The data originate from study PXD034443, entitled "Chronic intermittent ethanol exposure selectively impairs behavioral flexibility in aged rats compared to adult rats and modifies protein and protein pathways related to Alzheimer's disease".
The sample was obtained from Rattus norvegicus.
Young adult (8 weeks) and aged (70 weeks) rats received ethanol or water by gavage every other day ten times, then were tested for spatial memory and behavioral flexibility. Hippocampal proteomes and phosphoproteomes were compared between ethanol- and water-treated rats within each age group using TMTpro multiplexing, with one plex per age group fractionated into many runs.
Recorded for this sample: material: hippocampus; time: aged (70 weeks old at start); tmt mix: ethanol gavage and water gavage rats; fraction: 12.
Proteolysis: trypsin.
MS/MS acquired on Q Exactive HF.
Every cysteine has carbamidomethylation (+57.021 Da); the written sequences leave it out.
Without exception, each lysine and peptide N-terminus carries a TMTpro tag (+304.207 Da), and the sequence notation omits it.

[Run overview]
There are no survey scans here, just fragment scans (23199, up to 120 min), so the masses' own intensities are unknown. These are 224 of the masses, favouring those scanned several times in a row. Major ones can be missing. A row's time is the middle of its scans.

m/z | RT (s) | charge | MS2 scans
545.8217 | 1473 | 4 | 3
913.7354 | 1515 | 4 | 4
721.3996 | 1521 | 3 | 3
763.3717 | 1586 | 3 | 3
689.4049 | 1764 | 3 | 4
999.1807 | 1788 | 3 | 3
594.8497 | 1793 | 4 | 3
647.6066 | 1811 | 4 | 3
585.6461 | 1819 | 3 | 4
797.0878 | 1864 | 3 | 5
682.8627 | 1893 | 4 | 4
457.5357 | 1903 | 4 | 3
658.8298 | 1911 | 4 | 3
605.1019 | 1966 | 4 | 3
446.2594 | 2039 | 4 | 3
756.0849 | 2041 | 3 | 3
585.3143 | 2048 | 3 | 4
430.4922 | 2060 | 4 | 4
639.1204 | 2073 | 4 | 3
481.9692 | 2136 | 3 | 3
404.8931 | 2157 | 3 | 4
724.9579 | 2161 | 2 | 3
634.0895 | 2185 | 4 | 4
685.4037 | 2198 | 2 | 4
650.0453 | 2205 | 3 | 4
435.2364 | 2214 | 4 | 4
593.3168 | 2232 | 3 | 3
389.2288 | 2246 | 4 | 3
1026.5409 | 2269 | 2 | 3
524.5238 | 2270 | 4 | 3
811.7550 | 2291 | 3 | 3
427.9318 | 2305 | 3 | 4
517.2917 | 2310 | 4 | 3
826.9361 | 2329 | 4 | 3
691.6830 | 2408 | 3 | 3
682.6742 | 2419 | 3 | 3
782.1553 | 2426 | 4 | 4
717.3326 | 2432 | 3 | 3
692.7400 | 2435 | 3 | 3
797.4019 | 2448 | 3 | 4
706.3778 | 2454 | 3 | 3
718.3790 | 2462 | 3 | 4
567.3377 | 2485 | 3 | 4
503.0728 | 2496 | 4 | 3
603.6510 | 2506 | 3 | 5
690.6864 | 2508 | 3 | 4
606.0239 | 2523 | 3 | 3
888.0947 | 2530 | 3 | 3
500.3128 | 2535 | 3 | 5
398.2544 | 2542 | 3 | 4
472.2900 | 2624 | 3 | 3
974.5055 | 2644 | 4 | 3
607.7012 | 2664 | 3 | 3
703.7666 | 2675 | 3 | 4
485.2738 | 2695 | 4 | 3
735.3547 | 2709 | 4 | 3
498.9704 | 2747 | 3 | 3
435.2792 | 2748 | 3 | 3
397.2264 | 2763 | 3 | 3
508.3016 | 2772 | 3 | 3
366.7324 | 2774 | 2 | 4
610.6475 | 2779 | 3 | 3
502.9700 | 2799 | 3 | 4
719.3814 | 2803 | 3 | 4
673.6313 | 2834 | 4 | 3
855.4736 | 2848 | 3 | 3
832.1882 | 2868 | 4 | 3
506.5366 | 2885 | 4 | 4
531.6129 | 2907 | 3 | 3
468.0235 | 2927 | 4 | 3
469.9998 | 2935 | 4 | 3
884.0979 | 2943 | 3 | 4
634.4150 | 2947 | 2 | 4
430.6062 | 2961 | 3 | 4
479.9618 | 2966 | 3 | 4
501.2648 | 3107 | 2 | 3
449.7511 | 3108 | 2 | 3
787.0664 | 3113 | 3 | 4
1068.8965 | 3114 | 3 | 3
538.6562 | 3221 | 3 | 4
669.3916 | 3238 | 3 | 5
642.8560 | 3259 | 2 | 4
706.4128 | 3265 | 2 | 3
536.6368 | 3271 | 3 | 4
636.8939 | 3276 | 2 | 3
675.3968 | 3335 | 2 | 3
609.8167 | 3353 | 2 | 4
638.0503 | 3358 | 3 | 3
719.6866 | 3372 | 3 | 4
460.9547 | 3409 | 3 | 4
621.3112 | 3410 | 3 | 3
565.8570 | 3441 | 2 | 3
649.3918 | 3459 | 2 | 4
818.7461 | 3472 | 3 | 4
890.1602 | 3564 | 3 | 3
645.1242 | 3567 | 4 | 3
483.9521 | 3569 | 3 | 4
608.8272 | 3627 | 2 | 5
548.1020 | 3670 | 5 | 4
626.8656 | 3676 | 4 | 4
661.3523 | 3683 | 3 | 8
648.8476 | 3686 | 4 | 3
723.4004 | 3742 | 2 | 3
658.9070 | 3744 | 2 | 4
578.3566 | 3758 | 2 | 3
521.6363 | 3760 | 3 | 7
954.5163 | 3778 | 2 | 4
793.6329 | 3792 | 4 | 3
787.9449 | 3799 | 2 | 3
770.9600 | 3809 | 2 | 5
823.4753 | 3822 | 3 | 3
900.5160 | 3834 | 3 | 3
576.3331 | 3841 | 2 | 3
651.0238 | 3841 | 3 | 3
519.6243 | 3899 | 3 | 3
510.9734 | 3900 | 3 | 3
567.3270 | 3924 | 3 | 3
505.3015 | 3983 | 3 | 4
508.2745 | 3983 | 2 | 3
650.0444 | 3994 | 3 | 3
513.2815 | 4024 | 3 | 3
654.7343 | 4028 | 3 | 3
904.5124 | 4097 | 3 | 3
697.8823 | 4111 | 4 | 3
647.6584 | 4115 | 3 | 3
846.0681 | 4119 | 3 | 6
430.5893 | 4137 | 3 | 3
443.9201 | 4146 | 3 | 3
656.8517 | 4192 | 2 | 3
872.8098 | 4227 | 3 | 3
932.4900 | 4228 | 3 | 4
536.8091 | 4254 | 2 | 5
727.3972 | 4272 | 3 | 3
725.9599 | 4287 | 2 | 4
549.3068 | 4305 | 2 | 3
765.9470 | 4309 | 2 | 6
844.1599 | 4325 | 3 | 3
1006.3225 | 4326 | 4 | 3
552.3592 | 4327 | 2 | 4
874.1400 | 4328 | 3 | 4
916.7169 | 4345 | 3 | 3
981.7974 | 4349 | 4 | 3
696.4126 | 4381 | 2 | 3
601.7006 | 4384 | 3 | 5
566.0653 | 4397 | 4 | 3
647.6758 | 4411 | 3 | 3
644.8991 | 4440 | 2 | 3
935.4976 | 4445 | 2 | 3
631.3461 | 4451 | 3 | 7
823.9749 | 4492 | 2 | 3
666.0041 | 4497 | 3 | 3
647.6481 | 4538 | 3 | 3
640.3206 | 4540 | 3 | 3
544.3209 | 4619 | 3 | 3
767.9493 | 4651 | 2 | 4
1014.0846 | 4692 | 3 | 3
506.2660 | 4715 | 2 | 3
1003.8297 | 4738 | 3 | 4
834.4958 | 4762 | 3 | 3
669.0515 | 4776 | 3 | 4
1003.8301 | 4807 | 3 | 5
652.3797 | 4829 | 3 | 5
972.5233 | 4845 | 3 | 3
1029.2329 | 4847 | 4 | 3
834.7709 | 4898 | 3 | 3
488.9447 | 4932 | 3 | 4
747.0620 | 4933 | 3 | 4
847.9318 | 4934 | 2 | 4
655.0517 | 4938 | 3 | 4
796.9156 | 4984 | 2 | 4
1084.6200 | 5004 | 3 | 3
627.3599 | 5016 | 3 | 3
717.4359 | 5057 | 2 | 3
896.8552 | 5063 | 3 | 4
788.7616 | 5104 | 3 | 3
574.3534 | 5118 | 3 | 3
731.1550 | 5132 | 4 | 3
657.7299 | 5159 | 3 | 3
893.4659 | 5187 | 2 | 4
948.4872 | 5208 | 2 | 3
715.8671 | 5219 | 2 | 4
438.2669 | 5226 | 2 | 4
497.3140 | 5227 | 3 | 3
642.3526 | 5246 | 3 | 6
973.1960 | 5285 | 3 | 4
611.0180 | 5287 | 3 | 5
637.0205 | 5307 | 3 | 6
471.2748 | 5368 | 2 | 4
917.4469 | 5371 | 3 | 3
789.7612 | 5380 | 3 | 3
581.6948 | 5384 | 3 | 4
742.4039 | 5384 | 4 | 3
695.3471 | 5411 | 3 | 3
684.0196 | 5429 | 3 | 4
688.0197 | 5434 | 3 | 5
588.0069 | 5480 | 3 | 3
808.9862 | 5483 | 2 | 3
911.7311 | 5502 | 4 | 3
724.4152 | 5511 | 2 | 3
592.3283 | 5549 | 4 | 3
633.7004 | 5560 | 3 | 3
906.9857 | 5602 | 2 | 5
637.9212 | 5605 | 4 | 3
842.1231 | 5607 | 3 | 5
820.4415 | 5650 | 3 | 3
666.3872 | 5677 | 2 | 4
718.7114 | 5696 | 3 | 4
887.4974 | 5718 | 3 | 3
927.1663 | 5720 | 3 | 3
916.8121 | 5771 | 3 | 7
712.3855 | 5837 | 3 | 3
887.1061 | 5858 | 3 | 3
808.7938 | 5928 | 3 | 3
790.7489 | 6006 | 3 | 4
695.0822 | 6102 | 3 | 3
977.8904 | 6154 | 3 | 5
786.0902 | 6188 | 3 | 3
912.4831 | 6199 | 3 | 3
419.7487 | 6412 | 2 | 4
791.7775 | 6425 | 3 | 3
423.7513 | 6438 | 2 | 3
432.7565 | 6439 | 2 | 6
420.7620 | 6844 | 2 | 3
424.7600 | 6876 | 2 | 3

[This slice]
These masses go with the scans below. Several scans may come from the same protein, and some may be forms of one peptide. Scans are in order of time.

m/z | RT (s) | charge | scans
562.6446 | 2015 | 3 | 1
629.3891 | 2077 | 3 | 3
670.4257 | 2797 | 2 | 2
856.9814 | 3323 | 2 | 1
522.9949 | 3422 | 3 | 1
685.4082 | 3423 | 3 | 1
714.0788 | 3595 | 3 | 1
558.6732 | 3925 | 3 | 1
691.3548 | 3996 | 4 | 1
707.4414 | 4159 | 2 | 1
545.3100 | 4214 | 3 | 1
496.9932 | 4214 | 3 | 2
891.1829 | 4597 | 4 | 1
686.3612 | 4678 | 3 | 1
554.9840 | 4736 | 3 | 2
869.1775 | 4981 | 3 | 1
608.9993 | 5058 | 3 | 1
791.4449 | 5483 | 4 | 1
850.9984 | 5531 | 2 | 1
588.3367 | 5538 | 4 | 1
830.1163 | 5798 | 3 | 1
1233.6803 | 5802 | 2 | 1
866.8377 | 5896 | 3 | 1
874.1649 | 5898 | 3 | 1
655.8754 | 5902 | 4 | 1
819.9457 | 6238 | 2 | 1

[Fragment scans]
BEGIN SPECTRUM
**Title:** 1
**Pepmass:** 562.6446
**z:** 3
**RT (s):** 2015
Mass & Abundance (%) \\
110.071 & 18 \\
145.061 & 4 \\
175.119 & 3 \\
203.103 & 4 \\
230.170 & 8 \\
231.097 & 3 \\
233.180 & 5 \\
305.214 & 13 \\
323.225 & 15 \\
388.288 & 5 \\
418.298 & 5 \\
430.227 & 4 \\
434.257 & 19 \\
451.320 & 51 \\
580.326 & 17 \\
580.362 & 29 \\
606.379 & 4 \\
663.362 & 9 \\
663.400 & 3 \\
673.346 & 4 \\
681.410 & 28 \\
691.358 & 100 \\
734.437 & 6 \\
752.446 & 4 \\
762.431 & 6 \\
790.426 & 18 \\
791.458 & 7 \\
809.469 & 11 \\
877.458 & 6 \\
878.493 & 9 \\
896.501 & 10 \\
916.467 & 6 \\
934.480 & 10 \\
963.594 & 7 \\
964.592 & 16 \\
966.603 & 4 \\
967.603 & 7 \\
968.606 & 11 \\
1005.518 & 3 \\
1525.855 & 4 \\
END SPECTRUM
Candidate: EEQVSGATEK
Posterior probability: 0.99
Interpreted peaks: b_3 (691.358); y_1 (451.320); y_2 (580.362); y_3 (681.410); b_1 (434.257); b_4 (790.426); whole tag (305.214); y_5 (809.469); y_6 (896.501); b_6 (934.480); a_3 (663.362); y_6-H2O (878.493); y_5-H2O (791.458); y_4-H2O (734.437); b_5 (877.458); a_4 (762.431); b_6-H2O (916.467); b_3-H2O (673.346); int SG (145.061); y_4 (752.446); int TE-CO (203.103); b_7 (1005.518); y_3-H2O (663.400); int TE (231.097)

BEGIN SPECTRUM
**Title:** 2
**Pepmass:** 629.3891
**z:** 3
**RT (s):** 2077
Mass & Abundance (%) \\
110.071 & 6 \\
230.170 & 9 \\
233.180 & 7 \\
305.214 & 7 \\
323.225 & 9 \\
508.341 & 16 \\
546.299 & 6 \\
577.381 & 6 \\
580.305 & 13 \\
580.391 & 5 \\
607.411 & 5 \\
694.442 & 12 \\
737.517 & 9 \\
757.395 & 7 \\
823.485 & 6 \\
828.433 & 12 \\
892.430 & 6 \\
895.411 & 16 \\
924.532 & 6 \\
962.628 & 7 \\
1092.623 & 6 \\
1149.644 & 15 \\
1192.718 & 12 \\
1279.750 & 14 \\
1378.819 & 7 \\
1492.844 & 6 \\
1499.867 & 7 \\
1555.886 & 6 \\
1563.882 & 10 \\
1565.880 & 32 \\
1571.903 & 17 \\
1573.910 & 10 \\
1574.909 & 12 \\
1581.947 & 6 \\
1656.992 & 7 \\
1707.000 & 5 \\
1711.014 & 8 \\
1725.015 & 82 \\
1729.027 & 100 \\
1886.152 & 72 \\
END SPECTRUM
Candidate: KGPATESVGK
Posterior probability: 0.99
Interpreted peaks: prec (1886.152); y_2 (508.341); y_9 (1149.644); b_7 (1279.750); b_6 (1192.718); y_4 (694.442); b_1 (737.517); b_8 (1378.819); b_4 (962.628); whole tag (305.214); y_8 (1092.623); y_5 (823.485); y_6 (924.532); y_3 (607.411)

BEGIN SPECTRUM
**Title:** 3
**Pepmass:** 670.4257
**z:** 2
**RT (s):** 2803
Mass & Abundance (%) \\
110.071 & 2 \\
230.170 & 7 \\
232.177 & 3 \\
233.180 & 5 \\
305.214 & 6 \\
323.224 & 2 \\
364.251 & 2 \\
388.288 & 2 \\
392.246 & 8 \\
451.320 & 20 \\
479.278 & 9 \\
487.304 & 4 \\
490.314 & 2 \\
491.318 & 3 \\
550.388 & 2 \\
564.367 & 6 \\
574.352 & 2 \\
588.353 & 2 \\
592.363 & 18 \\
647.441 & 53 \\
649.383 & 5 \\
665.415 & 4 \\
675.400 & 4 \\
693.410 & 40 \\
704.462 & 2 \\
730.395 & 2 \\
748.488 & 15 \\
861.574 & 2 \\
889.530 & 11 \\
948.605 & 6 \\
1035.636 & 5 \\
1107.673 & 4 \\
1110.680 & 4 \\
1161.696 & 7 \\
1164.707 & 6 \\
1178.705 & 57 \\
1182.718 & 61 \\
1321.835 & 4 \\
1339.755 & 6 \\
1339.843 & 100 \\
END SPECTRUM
Candidate: SSLTPVK
Posterior probability: 0.99
Interpreted peaks: prec (1339.843); y_3 (647.441); b_4 (693.410); y_1 (451.320); b_3 (592.363); y_4 (748.488); b_6 (889.530); b_2 (479.278); b_1 (392.246); y_6 (948.605); a_3 (564.367); whole tag (305.214); a_4 (665.415); b_4-H2O (675.400); b_3-H2O (574.352); y_2 (550.388); y_5 (861.574); a_1 (364.251)

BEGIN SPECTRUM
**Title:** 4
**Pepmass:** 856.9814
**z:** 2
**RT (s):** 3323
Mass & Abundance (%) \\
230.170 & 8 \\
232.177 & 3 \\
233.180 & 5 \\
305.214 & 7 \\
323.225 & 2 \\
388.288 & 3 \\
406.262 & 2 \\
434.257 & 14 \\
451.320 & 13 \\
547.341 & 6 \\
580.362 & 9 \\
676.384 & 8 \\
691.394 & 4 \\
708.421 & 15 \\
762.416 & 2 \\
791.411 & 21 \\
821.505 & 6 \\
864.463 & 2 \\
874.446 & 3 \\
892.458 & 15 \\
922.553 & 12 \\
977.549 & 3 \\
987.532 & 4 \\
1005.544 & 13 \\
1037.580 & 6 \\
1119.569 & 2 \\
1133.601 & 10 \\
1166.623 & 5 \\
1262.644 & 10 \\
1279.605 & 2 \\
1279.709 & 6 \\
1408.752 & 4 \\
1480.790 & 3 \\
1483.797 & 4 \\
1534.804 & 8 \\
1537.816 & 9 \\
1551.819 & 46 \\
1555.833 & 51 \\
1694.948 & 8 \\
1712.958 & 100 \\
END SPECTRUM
Candidate: ELEDTIQEK
Posterior probability: 0.99
Interpreted peaks: prec (1712.958); b_4 (791.411); y_3 (708.421); b_5 (892.458); b_1 (434.257); b_6 (1005.544); y_1 (451.320); y_5 (922.553); b_7 (1133.601); b_8 (1262.644); y_2 (580.362); b_3 (676.384); whole tag (305.214); y_6 (1037.580); y_4 (821.505); b_2 (547.341); y_8 (1279.709); y_7 (1166.623); b_6-H2O (987.532); y_3-NH3 (691.394); b_5-H2O (874.446); a_6 (977.549); a_1 (406.262); a_5 (864.463)

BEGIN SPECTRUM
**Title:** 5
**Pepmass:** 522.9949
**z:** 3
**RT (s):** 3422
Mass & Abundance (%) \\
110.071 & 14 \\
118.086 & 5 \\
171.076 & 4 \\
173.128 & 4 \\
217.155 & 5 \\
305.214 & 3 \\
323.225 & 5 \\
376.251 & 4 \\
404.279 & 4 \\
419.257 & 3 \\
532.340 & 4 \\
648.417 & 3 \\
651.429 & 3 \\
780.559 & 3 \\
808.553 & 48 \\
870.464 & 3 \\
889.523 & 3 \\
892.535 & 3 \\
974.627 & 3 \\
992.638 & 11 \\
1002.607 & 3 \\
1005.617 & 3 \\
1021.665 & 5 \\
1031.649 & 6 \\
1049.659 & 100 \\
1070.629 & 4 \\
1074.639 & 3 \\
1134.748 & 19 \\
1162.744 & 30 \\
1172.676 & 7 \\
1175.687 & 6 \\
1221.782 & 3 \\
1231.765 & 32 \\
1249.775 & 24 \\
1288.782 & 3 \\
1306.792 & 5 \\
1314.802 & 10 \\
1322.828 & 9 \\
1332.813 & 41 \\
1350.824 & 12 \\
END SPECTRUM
Candidate: AKPSGISTVV
Posterior probability: 0.99
Interpreted peaks: b_5 (1049.659); b_2 (808.553); b_8-H2O (1332.813); b_7-H2O (1231.765); b_6 (1162.744); b_7 (1249.775); a_6 (1134.748); b_8 (1350.824); b_4 (992.638); a_8 (1322.828); b_5-H2O (1031.649); y_1 (118.086); y_2 (217.155); a_5 (1021.665); b_1 (376.251); b_4-H2O (974.627); a_7 (1221.782); whole tag (305.214); a_2 (780.559)

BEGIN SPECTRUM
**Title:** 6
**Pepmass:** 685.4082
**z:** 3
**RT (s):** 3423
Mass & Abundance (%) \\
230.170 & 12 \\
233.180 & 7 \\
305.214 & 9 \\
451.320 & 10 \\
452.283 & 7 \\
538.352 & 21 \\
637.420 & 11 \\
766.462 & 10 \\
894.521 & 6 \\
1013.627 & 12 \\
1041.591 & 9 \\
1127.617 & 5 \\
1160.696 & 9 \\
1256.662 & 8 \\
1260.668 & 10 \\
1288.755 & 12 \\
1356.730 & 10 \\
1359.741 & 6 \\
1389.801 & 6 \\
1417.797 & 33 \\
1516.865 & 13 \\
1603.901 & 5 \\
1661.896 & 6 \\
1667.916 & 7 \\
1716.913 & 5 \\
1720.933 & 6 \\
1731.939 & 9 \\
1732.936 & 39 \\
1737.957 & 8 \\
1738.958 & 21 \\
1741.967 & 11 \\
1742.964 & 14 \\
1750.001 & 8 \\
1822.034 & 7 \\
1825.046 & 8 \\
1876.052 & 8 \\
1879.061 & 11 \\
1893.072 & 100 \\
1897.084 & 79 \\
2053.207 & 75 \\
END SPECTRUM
Candidate: FKEFQEVSK
Posterior probability: 0.99
Interpreted peaks: b_6 (1417.797); y_2 (538.352); b_7 (1516.865); b_5 (1288.755); b_3 (1013.627); y_3 (637.420); y_1 (451.320); y_4 (766.462); whole tag (305.214); b_4 (1160.696); y_6 (1041.591); b_1 (452.283); y_5 (894.521); a_6 (1389.801); b_8 (1603.901)

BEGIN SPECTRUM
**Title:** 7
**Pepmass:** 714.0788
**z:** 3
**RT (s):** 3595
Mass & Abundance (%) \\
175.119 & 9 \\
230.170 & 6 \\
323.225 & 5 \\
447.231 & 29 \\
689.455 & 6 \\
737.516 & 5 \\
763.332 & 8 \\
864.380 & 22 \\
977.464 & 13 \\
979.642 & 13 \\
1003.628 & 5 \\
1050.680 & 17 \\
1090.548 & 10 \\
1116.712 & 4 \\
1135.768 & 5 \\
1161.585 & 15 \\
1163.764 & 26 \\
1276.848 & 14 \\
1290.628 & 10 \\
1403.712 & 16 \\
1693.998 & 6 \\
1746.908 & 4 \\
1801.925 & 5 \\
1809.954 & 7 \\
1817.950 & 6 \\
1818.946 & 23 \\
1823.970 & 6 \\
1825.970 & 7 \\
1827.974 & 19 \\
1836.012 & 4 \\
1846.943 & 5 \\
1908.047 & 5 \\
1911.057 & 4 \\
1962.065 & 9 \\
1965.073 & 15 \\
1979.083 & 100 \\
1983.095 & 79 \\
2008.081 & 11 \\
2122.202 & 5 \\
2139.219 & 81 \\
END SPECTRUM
Candidate: KLEALITSNDSANR
Posterior probability: 0.99
Interpreted peaks: y_4 (447.231); b_5 (1163.764); y_8 (864.380); b_4 (1050.680); y_13 (1403.712); y_11 (1161.585); b_6 (1276.848); b_3 (979.642); y_9 (977.464); y_12 (1290.628); y_10 (1090.548); y_1 (175.119); y_7 (763.332); b_10 (1693.998); b_7++ (689.455); a_5 (1135.768); b_1 (737.516)

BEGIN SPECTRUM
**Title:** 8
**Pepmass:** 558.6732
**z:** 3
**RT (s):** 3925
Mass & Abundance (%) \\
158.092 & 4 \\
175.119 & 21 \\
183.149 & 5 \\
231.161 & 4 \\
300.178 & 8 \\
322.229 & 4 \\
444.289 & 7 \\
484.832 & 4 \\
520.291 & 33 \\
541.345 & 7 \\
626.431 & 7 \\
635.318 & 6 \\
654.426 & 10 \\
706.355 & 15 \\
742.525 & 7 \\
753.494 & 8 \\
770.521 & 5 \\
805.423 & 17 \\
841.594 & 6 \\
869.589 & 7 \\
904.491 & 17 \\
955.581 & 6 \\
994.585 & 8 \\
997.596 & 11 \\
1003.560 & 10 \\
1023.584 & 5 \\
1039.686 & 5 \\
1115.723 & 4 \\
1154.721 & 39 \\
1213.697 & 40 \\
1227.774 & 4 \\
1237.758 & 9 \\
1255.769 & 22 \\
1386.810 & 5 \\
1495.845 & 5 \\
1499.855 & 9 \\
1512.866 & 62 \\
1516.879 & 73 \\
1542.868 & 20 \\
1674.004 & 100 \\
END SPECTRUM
Candidate: RPIVVVADTMLR
Posterior probability: 0.99
Interpreted peaks: prec (1674.004); y_11 (1213.697); b_8 (1154.721); y_4 (520.291); b_9 (1255.769); y_1 (175.119); y_7 (805.423); y_8 (904.491); y_6 (706.355); y_9 (1003.560); b_3-NH3 (654.426); b_9-H2O (1237.758); b_4-NH3 (753.494); b_5 (869.589); b_2-NH3 (541.345); a_4 (742.525); y_5 (635.318); a_5 (841.594); b_10 (1386.810); b_4 (770.521); b_7 (1039.686); b_6++ (484.832); a_9 (1227.774); y_1-NH3 (158.092); b_1++ (231.161)

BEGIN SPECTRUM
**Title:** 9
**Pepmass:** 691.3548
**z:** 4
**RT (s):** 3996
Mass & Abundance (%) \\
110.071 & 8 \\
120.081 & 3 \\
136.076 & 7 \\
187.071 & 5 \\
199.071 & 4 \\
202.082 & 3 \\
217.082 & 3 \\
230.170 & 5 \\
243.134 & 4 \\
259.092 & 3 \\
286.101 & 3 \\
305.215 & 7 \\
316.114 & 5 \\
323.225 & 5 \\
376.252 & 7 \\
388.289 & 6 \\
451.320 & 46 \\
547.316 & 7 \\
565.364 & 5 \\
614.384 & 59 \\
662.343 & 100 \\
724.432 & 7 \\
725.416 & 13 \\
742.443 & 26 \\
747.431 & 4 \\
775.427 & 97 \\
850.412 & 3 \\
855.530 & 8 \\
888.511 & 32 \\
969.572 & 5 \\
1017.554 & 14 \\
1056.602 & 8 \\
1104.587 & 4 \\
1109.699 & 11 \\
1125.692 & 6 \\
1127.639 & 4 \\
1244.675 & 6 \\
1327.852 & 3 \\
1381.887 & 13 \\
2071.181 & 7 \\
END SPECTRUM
Candidate: AGNDLIESSEGEEASNLQYK
Posterior probability: 0.99
Interpreted peaks: b_4 (662.343); b_5 (775.427); y_2 (614.384); y_1 (451.320); b_6 (888.511); y_3 (742.443); b_7 (1017.554); y_3-NH3 (725.416); y_4 (855.530); y_6 (1056.602); whole tag (305.215); imm(Y) (136.076); b_1 (376.252); y_3-H2O (724.432); b_3 (547.316); int EG (187.071); y_5 (969.572); int EGE (316.114); int ES-H2O (199.071); int IE (243.134); a_5 (747.431); b_8 (1104.587); y_7 (1127.639); int ES (217.082); int EE (259.092); int SN (202.082)

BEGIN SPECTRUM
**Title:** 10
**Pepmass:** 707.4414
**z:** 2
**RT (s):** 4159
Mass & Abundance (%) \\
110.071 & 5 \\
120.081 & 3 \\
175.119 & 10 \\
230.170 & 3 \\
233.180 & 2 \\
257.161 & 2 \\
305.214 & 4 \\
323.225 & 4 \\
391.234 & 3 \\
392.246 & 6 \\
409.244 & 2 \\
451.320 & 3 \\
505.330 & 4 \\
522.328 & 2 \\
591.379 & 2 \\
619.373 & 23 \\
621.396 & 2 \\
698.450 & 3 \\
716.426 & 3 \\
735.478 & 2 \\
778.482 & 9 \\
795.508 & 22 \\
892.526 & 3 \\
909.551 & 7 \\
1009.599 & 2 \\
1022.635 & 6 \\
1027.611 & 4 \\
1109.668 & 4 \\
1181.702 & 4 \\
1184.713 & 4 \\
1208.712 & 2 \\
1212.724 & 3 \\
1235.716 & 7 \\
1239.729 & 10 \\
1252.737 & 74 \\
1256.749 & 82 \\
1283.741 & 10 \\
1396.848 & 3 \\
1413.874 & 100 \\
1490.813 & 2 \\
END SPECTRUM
Candidate: SLNPPLTIVR
Posterior probability: 0.99
Interpreted peaks: prec (1413.874); b_3 (619.373); y_7 (795.508); y_1 (175.119); y_7-NH3 (778.482); y_8 (909.551); b_1 (392.246); y_9 (1022.635); b_2 (505.330); whole tag (305.214); b_7 (1027.611); b_4 (716.426); y_8-NH3 (892.526); y_6 (698.450); int PPLTIV (621.396); int PPLT (409.244); a_3 (591.379); int PPLTI (522.328); b_7-H2O (1009.599); y_2-NH3 (257.161)

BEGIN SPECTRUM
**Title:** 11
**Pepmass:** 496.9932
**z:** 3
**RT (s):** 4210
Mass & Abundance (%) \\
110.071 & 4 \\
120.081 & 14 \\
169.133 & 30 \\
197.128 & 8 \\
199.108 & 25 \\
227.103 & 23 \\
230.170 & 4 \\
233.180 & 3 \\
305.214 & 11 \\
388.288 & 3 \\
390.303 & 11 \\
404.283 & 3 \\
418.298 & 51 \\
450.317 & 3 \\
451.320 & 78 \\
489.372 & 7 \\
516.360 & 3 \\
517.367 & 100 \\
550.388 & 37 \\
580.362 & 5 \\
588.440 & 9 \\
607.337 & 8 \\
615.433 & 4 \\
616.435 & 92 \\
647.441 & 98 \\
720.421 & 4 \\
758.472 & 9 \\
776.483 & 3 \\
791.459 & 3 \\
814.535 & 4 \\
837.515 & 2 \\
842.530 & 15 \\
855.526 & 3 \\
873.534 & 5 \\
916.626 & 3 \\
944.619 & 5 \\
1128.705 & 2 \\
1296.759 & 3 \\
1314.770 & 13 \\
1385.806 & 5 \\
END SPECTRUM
Candidate: LVVPEPVK
Posterior probability: 0.99
Interpreted peaks: b_2 (517.367); y_3 (647.441); b_3 (616.435); y_1 (451.320); b_1 (418.298); y_2 (550.388); int VP-CO (169.133); int PE-CO (199.108); int PE (227.103); b_5 (842.530); a_1 (390.303); whole tag (305.214); a_3 (588.440); y_4-H2O (758.472); int VP (197.128); a_2 (489.372); y_5 (873.534); a_5 (814.535); y_4 (776.483); y_5-H2O (855.526)

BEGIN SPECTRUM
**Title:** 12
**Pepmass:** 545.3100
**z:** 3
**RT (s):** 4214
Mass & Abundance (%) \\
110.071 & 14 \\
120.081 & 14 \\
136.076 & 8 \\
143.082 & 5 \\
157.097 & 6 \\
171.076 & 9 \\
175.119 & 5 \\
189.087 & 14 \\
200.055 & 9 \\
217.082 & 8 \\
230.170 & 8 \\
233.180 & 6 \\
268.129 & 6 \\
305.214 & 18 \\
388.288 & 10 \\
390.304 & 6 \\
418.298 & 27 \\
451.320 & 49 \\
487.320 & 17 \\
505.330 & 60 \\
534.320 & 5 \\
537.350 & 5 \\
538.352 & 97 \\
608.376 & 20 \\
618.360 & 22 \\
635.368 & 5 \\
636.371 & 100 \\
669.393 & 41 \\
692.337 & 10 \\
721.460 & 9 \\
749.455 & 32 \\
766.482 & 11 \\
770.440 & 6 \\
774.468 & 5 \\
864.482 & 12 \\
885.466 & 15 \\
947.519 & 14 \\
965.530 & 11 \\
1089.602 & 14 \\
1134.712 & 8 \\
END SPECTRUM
Candidate: SLAEM(ox)LMSK
Posterior probability: 0.60
Close rivals: anything else, probability 0.40
Interpreted peaks: y_2 (538.352); b_2 (505.330); y_1 (451.320); y_3 (669.393); whole tag (305.214); b_2-H2O (487.320); b_6-H2O (947.519); b_6 (965.530)

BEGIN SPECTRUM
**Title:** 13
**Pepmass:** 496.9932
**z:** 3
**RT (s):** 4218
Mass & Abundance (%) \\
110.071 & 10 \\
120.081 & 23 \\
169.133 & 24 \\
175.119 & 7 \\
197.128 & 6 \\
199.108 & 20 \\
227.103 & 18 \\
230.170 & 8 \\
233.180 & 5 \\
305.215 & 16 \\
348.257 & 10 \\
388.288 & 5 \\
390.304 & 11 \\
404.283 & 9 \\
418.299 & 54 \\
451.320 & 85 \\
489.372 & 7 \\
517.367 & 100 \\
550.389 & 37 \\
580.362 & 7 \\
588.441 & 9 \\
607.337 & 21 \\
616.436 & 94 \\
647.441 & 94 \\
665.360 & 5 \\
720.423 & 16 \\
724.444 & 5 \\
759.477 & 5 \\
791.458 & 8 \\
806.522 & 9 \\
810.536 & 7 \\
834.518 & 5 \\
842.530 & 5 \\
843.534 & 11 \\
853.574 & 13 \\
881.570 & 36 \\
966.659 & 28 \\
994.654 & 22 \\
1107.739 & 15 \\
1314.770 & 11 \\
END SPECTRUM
The same precursor as scan 11 and at about the same time. Recurring here: scan 11's b_1, b_2, b_3, b_5, y_1, y_2 and y_3.
Candidate: LVVPEPVK
Posterior probability: 0.99
Interpreted peaks: b_2 (517.367); b_3 (616.436); y_3 (647.441); y_1 (451.320); b_1 (418.299); y_2 (550.389); int VP-CO (169.133); int PE-CO (199.108); int PE (227.103); whole tag (305.215); a_1 (390.304); a_3 (588.441); a_2 (489.372); int VP (197.128); b_5 (842.530)

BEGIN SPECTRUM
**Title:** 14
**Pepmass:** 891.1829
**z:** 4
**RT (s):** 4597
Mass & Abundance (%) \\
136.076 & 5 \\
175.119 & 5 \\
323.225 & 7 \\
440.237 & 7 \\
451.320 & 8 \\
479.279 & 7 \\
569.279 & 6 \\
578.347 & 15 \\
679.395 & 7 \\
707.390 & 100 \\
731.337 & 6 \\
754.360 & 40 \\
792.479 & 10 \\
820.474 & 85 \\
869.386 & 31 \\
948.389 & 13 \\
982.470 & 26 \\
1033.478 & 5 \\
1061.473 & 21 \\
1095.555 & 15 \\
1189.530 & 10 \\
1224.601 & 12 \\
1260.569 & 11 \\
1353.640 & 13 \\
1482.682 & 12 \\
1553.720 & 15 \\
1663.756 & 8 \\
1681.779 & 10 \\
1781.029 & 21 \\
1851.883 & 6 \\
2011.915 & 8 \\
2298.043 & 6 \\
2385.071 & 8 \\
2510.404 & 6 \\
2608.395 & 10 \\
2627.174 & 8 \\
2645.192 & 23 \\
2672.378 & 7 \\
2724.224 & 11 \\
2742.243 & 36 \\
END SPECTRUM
Candidate: SSVELPPYSGTQCGIQAEEELLDGQEHQR
Posterior probability: 0.99
Interpreted peaks: b_4 (707.390); b_5 (820.474); y_6 (754.360); y_24 (2742.243); y_7 (869.386); y_8 (982.470); y_23 (2645.192); y_13 (1553.720); b_3 (578.347); y_9 (1095.555); y_11 (1353.640); y_10 (1224.601); y_12 (1482.682); y_24-H2O (2724.224); a_5 (792.479); y_14 (1681.779); y_14-H2O (1663.756); y_17 (2011.915); y_23-H2O (2627.174); y_21 (2385.071); b_2 (479.279); a_4 (679.395); y_3 (440.237); y_20 (2298.043); y_4 (569.279); y_16 (1851.883); y_1 (175.119); imm(Y) (136.076)

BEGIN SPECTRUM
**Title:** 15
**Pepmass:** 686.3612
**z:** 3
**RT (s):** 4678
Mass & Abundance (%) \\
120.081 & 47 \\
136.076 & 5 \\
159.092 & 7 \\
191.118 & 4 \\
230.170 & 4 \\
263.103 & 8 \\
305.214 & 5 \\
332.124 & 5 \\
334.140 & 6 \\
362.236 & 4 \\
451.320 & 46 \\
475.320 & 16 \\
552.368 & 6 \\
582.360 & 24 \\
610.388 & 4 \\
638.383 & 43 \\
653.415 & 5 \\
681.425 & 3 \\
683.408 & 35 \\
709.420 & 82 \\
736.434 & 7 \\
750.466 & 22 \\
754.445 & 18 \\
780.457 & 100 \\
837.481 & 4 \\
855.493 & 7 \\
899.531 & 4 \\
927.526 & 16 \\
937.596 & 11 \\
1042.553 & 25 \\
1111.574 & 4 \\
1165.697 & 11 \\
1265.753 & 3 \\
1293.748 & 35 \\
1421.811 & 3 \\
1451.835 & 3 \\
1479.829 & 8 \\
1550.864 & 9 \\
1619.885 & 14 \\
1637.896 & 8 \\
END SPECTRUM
Candidate: GLYAAFDCTATMK
Posterior probability: 0.99
Interpreted peaks: b_5 (780.457); b_4 (709.420); imm(F) (120.081); y_1 (451.320); b_3 (638.383); y_3 (683.408); b_7 (1042.553); y_2 (582.360); y_4 (754.445); b_2 (475.320); b_6 (927.526); int FD (263.103); y_5 (855.493); y_4-H2O (736.434); int AFD (334.140); imm(Y) (136.076); whole tag (305.214); a_3 (610.388); y_5-H2O (837.481); b_1 (362.236); a_6 (899.531); a_4 (681.425)

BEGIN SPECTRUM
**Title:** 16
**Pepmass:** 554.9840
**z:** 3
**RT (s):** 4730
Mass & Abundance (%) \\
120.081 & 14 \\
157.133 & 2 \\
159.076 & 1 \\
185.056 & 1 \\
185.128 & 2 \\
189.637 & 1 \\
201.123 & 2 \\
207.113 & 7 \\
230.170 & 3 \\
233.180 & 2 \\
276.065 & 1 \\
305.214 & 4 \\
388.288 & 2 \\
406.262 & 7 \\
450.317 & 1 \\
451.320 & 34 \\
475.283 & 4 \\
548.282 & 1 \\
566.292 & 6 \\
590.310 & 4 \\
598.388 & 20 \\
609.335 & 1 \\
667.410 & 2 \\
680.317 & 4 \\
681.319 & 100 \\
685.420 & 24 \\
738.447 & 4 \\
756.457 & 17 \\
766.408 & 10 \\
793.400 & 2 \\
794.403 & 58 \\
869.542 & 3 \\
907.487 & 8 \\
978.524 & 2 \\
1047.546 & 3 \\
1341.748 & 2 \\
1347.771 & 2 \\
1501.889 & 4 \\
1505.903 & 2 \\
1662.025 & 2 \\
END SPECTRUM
Candidate: TCDILASFK
Posterior probability: 0.99
Interpreted peaks: b_3 (681.319); b_4 (794.403); y_1 (451.320); y_3 (685.420); y_2 (598.388); y_4 (756.457); imm(F) (120.081); a_4 (766.408); b_5 (907.487); b_1 (406.262); b_2 (566.292); whole tag (305.214); y_4-H2O (738.447); y_5 (869.542); b_7-H2O (1047.546); int LA (185.128); y_3-H2O (667.410); int LA-CO (157.133); b_6 (978.524); int AS (159.076); b_2-H2O (548.282); int CD (276.065)

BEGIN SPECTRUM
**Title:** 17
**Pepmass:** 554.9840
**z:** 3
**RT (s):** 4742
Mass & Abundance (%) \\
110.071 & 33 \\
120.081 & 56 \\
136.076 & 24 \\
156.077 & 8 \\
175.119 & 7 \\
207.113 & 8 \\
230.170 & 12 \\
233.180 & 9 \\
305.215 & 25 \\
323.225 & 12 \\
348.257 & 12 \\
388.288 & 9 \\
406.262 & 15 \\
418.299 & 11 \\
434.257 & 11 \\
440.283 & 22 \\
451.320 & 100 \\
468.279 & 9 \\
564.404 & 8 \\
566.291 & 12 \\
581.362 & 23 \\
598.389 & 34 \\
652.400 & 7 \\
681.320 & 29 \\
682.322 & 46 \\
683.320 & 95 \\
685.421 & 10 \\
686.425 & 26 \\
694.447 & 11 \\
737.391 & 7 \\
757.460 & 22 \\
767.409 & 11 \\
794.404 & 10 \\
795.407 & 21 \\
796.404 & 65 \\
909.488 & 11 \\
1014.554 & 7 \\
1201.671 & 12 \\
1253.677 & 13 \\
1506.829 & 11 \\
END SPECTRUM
The same precursor as scan 16 and at about the same time. Recurring here: scan 16's b_1, b_2, b_3, b_4, y_1, y_2 and y_3.
Candidate: TCDILASFK
Posterior probability: 0.99
Interpreted peaks: y_1 (451.320); imm(F) (120.081); y_2 (598.389); b_3 (681.320); whole tag (305.215); y_2-NH3 (581.362); b_1 (406.262); b_2 (566.291); y_3 (685.421); b_4 (794.404)

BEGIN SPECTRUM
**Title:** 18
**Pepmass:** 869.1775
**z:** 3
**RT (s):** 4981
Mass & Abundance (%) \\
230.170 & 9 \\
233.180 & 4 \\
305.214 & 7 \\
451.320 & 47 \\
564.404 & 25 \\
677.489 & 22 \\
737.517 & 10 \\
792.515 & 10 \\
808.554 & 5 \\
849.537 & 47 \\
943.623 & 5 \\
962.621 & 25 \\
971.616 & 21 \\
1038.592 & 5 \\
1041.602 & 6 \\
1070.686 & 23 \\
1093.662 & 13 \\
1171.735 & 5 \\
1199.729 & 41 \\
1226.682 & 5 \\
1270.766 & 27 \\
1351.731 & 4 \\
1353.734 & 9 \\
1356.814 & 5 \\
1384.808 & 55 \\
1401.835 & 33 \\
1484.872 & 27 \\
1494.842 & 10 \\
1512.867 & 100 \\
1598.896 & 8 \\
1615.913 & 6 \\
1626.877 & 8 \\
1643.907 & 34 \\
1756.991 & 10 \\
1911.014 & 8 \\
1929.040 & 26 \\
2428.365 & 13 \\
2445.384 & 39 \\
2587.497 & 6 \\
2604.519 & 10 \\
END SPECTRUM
Candidate: KAYVEANQMLGDLIK
Posterior probability: 0.99
Interpreted peaks: b_8 (1512.867); b_7 (1384.808); y_1 (451.320); y_5 (849.537); b_5 (1199.729); b_9 (1643.907); b_6 (1270.766); a_8 (1484.872); b_12 (1929.040); y_6 (962.621); y_2 (564.404); b_4 (1070.686); y_3 (677.489); b_3 (971.616); y_7 (1093.662); y_4 (792.515); b_1 (737.517); b_10 (1756.991); b_12-H2O (1911.014); b_9-NH3 (1626.877); whole tag (305.214); a_9 (1615.913); a_5 (1171.735); a_3 (943.623); a_7 (1356.814); b_2 (808.554)

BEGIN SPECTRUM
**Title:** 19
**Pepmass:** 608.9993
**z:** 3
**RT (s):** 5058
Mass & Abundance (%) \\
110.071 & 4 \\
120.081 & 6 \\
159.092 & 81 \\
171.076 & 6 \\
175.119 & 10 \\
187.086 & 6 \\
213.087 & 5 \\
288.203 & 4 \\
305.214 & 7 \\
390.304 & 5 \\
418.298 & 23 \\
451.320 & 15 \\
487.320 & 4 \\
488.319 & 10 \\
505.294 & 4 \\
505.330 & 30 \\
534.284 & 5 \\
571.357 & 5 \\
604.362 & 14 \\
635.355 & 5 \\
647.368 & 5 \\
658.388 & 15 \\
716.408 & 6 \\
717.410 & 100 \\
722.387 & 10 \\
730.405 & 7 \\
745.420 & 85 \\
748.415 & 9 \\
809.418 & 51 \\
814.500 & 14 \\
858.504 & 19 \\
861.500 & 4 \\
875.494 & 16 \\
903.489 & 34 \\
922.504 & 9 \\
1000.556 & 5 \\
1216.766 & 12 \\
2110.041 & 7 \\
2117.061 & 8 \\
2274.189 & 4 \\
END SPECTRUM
Candidate: ISPDWISSM(ox)SIIR
Posterior probability: 0.99
Interpreted peaks: b_4 (717.410); y_7-CH4SO (745.420); imm(W) (159.092); y_7 (809.418); b_5 (903.489); b_2 (505.330); b_1 (418.298); y_8-CH4SO (858.504); a_5 (875.494); y_6-CH4SO (658.388); y_1 (175.119); y_6 (722.387); y_4 (488.319); y_8 (922.504); whole tag (305.214); a_1 (390.304); int PD (213.087); y_5-CH4SO (571.357); y_5 (635.355); b_2-H2O (487.320); y_2 (288.203)

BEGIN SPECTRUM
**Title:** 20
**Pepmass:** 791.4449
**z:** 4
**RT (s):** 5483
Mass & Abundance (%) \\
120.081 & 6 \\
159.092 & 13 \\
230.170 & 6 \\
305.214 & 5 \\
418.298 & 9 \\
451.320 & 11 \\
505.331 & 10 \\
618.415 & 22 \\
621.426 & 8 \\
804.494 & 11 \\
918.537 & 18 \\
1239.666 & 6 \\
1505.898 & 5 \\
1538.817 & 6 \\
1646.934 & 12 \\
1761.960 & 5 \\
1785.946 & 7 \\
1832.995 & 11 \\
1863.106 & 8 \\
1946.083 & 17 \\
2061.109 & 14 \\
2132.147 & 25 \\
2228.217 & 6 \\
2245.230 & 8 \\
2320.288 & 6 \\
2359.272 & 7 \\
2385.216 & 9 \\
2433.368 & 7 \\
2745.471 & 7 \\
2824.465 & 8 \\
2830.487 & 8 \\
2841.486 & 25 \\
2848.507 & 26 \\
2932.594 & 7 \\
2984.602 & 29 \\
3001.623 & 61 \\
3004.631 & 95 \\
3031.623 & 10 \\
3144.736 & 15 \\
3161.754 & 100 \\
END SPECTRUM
Candidate: LSIWNIADIADKQEANEGLK plus a sodium ion in place of a proton (+21.982 Da), site not determined
Posterior probability: 0.90
Interpreted peaks: y_14 (2132.147); b_3 (618.415); b_5 (918.537); y_12 (1946.083); y_13 (2061.109); imm(W) (159.092); y_9 (1646.934); y_1 (451.320); b_4 (804.494); y_11 (1832.995); b_2 (505.331); b_1 (418.298); y_15 (2245.230); y_3 (621.426); y_16 (2359.272); y_19 (2745.471); b_14 (2228.217); whole tag (305.214); y_10 (1761.960)

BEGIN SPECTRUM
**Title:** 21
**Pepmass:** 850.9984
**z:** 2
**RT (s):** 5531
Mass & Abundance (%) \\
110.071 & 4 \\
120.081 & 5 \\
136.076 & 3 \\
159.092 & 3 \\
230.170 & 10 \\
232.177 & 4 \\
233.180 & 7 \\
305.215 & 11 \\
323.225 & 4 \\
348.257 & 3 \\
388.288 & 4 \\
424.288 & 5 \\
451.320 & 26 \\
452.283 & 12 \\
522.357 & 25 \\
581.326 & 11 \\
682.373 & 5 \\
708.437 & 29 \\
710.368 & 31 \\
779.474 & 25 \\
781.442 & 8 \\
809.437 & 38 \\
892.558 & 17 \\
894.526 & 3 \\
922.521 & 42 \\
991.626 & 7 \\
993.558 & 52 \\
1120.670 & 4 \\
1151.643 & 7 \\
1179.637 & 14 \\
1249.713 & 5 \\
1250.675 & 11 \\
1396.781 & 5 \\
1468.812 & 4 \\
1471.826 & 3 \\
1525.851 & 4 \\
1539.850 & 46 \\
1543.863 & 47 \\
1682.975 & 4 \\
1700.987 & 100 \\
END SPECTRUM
Candidate: FEEVLAWAK
Posterior probability: 0.99
Interpreted peaks: prec (1700.987); b_6 (993.558); b_5 (922.521); b_4 (809.437); b_3 (710.368); y_3 (708.437); y_1 (451.320); y_2 (522.357); y_4 (779.474); y_5 (892.558); b_7 (1179.637); b_1 (452.283); b_2 (581.326); b_8 (1250.675); whole tag (305.215); a_4 (781.442); y_6 (991.626); a_7 (1151.643); a_3 (682.373); imm(F) (120.081); a_1 (424.288); y_8 (1249.713); y_7 (1120.670); a_5 (894.526); imm(W) (159.092)

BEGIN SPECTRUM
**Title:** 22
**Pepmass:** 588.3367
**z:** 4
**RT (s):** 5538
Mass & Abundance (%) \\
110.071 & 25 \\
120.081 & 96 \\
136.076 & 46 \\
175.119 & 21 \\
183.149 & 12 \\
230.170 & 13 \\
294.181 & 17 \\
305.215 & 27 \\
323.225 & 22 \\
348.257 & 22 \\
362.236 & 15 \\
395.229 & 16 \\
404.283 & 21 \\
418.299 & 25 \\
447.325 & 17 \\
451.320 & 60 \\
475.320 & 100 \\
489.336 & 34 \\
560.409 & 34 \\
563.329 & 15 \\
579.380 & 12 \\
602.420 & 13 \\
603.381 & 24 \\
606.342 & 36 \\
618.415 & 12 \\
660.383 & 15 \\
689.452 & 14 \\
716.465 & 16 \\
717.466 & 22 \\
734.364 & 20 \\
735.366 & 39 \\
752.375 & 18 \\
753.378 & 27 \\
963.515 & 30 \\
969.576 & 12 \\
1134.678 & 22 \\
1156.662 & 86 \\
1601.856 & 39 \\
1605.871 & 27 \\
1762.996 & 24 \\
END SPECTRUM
Candidate: none found

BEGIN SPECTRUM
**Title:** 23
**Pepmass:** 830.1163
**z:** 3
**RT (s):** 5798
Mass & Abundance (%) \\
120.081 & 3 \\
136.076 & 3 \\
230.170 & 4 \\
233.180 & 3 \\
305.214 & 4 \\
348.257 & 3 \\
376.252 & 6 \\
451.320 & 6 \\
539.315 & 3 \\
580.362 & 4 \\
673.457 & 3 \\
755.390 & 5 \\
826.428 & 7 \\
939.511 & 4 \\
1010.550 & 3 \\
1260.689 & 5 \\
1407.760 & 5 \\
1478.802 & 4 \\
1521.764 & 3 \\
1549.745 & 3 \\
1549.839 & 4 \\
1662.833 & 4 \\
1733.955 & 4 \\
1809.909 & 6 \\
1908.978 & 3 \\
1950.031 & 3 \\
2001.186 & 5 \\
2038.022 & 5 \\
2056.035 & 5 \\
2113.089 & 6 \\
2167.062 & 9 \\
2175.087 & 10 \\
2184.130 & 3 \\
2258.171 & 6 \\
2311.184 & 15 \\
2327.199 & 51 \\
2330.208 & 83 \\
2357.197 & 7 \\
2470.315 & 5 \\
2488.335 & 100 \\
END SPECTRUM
Candidate: no reliable match

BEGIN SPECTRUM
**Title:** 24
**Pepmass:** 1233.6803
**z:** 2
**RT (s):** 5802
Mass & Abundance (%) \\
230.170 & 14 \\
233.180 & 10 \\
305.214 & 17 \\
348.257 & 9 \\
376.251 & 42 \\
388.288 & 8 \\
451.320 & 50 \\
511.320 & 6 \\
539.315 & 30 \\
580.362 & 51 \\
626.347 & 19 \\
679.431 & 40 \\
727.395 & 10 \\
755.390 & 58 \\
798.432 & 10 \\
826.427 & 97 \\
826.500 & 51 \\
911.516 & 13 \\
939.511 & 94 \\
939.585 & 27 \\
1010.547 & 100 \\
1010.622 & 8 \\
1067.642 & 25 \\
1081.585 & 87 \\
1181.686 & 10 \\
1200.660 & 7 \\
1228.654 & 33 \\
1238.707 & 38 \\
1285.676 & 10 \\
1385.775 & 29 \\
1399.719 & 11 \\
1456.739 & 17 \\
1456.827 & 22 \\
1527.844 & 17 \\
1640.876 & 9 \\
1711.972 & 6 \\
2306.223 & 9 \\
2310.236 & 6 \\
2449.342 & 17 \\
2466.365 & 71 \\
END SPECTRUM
Candidate: AYSEALAAFGNGALFVEK
Posterior probability: 0.99
Interpreted peaks: b_7 (1010.547); b_5 (826.427); b_6 (939.511); b_8 (1081.585); prec (2466.365); b_4 (755.390); y_4 (826.500); y_2 (580.362); y_1 (451.320); b_1 (376.251); y_3 (679.431); y_9 (1238.707); b_9 (1228.654); b_2 (539.315); y_10 (1385.775); y_5 (939.585); y_7 (1067.642); b_3 (626.347); y_12 (1527.844); whole tag (305.214); b_12 (1456.739); a_6 (911.516); b_11 (1399.719); a_4 (727.395); y_8 (1181.686); b_10 (1285.676); a_5 (798.432); a_1 (348.257); y_6 (1010.622); a_9 (1200.660); y_14 (1711.972); a_2 (511.320)

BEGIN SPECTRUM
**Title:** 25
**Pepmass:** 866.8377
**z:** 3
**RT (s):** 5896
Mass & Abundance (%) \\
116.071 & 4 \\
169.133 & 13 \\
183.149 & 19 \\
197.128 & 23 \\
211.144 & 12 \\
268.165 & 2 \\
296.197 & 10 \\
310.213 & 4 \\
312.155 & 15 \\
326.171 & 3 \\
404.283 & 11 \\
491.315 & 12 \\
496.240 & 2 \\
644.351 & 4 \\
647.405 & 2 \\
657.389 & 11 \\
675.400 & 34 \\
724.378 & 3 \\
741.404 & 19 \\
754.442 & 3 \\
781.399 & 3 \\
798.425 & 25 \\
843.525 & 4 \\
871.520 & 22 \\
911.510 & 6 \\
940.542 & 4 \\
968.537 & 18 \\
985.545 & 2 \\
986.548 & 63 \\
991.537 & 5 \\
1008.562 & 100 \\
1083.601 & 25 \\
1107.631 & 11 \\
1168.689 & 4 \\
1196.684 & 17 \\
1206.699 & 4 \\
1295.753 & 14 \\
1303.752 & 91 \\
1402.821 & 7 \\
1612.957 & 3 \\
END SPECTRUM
Candidate: VSPSPVDPIVPVVPIGPPPAGFR
Posterior probability: 0.99
Interpreted peaks: y_10 (1008.562); y_13 (1303.752); b_7 (986.548); b_4 (675.400); b_8 (1083.601); y_8 (798.425); int PV (197.128); b_6 (871.520); int PI-CO (183.149); y_7 (741.404); b_7-H2O (968.537); b_9 (1196.684); int PVD (312.155); b_10 (1295.753); int PV-CO (169.133); b_2 (491.315); int PI (211.144); y_11 (1107.631); b_1 (404.283); b_4-H2O (657.389); int VPV (296.197); y_14 (1402.821); y_9 (911.510); y_10-NH3 (991.537); y_12 (1206.699); a_6 (843.525); y_6 (644.351); int PIV (310.213); a_9 (1168.689); b_5-H2O (754.442); y_8-NH3 (781.399); int DPI (326.171); y_7-NH3 (724.378); y_16 (1612.957); int PSPVD (496.240); a_4 (647.405); int PIG (268.165)

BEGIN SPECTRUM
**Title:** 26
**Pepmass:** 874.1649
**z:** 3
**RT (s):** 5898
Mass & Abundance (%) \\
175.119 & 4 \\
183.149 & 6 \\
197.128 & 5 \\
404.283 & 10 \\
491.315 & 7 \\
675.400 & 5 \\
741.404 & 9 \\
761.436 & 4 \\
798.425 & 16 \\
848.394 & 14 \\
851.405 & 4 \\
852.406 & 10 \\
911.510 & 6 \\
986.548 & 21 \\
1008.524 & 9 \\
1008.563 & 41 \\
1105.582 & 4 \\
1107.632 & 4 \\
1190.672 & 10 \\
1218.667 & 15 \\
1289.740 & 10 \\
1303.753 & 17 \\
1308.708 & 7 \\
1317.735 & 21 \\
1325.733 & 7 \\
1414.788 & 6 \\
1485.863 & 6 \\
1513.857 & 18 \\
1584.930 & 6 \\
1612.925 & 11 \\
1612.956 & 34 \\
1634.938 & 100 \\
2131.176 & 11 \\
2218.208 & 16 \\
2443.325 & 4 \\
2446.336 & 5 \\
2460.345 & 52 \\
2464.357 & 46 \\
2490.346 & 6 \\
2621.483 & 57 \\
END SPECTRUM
Relative to scan 25, this peptide measures about 21.98 Da heavier. Recurring here: scan 25's b_4, y_7, y_8, y_9, y_10, y_11, y_13 and y_16. Moved by the same mass: that scan's b_7 to 1008.524, b_8 to 1105.582, b_9 to 1218.667, b_10 to 1317.735.
Candidate: VSPSPVDPIVPVVPIGPPPAGFR + a sodium ion in place of a proton (+21.982 Da) (site open)
Posterior probability: 0.90
Interpreted peaks: y_10 (1008.563); y_16 (1612.956); b_10 (1317.735); b_12 (1513.857); y_13 (1303.753); y_8 (798.425); b_9 (1218.667); b_13 (1612.925); a_9 (1190.672); a_10 (1289.740); b_1 (404.283); y_7 (741.404); b_7 (1008.524); b_2 (491.315); a_13 (1584.930); a_12 (1485.863); b_11 (1414.788); y_9 (911.510); b_4 (675.400); y_11 (1107.632); y_1 (175.119); b_8 (1105.582)

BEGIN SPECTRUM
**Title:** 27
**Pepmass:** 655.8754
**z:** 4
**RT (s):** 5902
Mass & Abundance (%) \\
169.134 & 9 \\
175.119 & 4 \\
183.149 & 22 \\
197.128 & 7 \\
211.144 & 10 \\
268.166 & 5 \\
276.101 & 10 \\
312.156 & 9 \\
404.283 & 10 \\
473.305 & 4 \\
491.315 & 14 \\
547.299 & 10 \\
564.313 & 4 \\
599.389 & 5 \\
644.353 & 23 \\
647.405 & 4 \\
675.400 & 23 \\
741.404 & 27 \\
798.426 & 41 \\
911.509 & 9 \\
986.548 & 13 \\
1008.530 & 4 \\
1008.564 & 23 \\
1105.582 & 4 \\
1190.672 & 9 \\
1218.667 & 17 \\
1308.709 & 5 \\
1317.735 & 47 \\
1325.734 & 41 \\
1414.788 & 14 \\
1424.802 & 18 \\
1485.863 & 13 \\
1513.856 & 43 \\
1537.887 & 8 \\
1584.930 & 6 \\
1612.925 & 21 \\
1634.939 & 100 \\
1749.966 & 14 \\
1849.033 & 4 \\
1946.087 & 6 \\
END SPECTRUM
The same neutral mass as scan 26, in a different charge state and at about the same time. The peaks in common include that scan's b_11, b_12, b_13, y_1, y_7, y_8, y_9 and y_10.
Candidate: VSPSPVDPIVPVVPIGPPPAGFR with a sodium ion in place of a proton (+21.982 Da) (unlocalised)
Posterior probability: 0.90
Interpreted peaks: b_10 (1317.735); b_12 (1513.856); y_8 (798.426); y_7 (741.404); y_10 (1008.564); b_4 (675.400); y_6 (644.353); int PI-CO (183.149); b_13 (1612.925); b_9 (1218.667); y_17 (1749.966); b_2 (491.315); b_11 (1414.788); a_12 (1485.863); y_5 (547.299); b_1 (404.283); int PI (211.144); a_9 (1190.672); int PV-CO (169.134); y_9 (911.509); int PV (197.128); a_13 (1584.930); y_19 (1946.087); int PIG (268.166); y_1 (175.119); y_18 (1849.033); b_7 (1008.530); a_4 (647.405); b_8 (1105.582); b_2-H2O (473.305)

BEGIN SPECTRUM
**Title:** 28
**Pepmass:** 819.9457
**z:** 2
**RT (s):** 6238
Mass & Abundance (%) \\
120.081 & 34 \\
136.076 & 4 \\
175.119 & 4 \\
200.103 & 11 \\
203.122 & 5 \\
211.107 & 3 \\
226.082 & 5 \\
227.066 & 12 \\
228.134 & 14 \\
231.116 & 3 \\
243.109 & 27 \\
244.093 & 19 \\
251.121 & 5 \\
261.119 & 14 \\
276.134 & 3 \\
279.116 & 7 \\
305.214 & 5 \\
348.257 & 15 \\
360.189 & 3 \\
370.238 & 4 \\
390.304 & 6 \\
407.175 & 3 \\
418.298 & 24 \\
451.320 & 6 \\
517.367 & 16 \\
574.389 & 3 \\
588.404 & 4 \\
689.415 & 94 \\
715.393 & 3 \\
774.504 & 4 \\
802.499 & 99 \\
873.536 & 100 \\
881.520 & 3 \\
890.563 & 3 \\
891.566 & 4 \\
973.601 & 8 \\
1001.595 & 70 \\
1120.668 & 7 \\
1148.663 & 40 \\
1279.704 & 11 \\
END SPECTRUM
Candidate: IVGDLAQFMVQN
Posterior probability: 0.99
Interpreted peaks: b_6 (873.536); b_5 (802.499); b_4 (689.415); b_7 (1001.595); b_8 (1148.663); imm(F) (120.081); y_2-H2O (243.109); b_1 (418.298); y_2-NH3 (244.093); b_2 (517.367); int VQ (228.134); y_2 (261.119); b_9 (1279.704); int AQ (200.103); a_7 (973.601); int FM (279.116); a_8 (1120.668); a_1 (390.304); int MV-CO (203.122); int FM-CO (251.121); whole tag (305.214); a_5 (774.504); int QF (276.134); b_3 (574.389); y_3 (360.189); int QFM (407.175); int MV (231.116)

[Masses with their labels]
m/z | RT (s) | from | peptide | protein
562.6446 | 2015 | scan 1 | EEQVSGATEK | Dst
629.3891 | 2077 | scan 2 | KGPATESVGK | Wdr7
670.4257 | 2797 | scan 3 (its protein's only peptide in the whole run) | SSLTPVK | Arhgap39 (rests on one peptide)
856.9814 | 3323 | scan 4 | ELEDTIQEK | Dst
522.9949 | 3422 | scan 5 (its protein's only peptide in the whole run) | AKPSGISTVV | Iqsec1 (rests on one peptide)
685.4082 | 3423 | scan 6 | FKEFQEVSK | Dst
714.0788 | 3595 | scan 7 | KLEALITSNDSANR | Dst
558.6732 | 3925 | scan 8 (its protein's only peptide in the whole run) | RPIVVVADTMLR | Otud7a (rests on one peptide)
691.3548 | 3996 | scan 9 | AGNDLIESSEGEEASNLQYK | Dst
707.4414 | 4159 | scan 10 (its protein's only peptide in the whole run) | SLNPPLTIVR | Trip12 (rests on one peptide)
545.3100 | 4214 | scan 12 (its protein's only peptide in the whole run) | SLAEM(ox)LMSK (uncertain) | Dscam, if the peptide is right (rests on one peptide)
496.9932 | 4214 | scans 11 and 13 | LVVPEPVK | Necab2
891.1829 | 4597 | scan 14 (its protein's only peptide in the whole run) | SSVELPPYSGTQCGIQAEEELLDGQEHQR | Usp10 (rests on one peptide)
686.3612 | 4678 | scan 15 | GLYAAFDCTATMK | Pc
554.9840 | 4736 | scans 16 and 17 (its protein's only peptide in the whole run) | TCDILASFK | Serpinb6a (rests on one peptide)
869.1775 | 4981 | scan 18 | KAYVEANQMLGDLIK | Pc
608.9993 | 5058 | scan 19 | ISPDWISSM(ox)SIIR | Wdr7
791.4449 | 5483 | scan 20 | LSIWNIADIADKQEANEGLK with a sodium ion in place of a proton (+21.982 Da) (unlocalised) | Wdr7
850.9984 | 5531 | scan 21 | FEEVLAWAK | Dst
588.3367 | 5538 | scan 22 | no label | -
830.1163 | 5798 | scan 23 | no label | -
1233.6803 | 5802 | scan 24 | AYSEALAAFGNGALFVEK | Pc
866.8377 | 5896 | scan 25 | VSPSPVDPIVPVVPIGPPPAGFR | Pc
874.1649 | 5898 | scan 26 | VSPSPVDPIVPVVPIGPPPAGFR + a sodium ion in place of a proton (+21.982 Da) (site open) | Pc
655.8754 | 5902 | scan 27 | VSPSPVDPIVPVVPIGPPPAGFR and a sodium ion in place of a proton (+21.982 Da), position not fixed by the fragments | Pc
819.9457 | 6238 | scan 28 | IVGDLAQFMVQN | Pc

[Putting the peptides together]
- Scans 1, 4, 6, 7, 9 and 21: 6 peptides of Dystonin (Dst, A0A8I5ZQD4). These scans cover residues 4448-4456, 5157-5165, 5313-5326, 5366-5375, 6533-6552 and 7105-7113 of its 7701 residues.
- Scans 2, 19 and 20: 3 peptides of WD repeat-containing protein 7 (Wdr7, Q9ERH3). These scans cover residues 156-168, 353-372 and 868-877 of its 1488 residues.
- Scans 15, 18, 24, 25, 26, 27 and 28: 5 peptides of Pyruvate carboxylase, mitochondrial (Pc, P52873). These scans cover residues 220-237, 520-542, 843-855, 892-906 and 913-924 of its 1178 residues.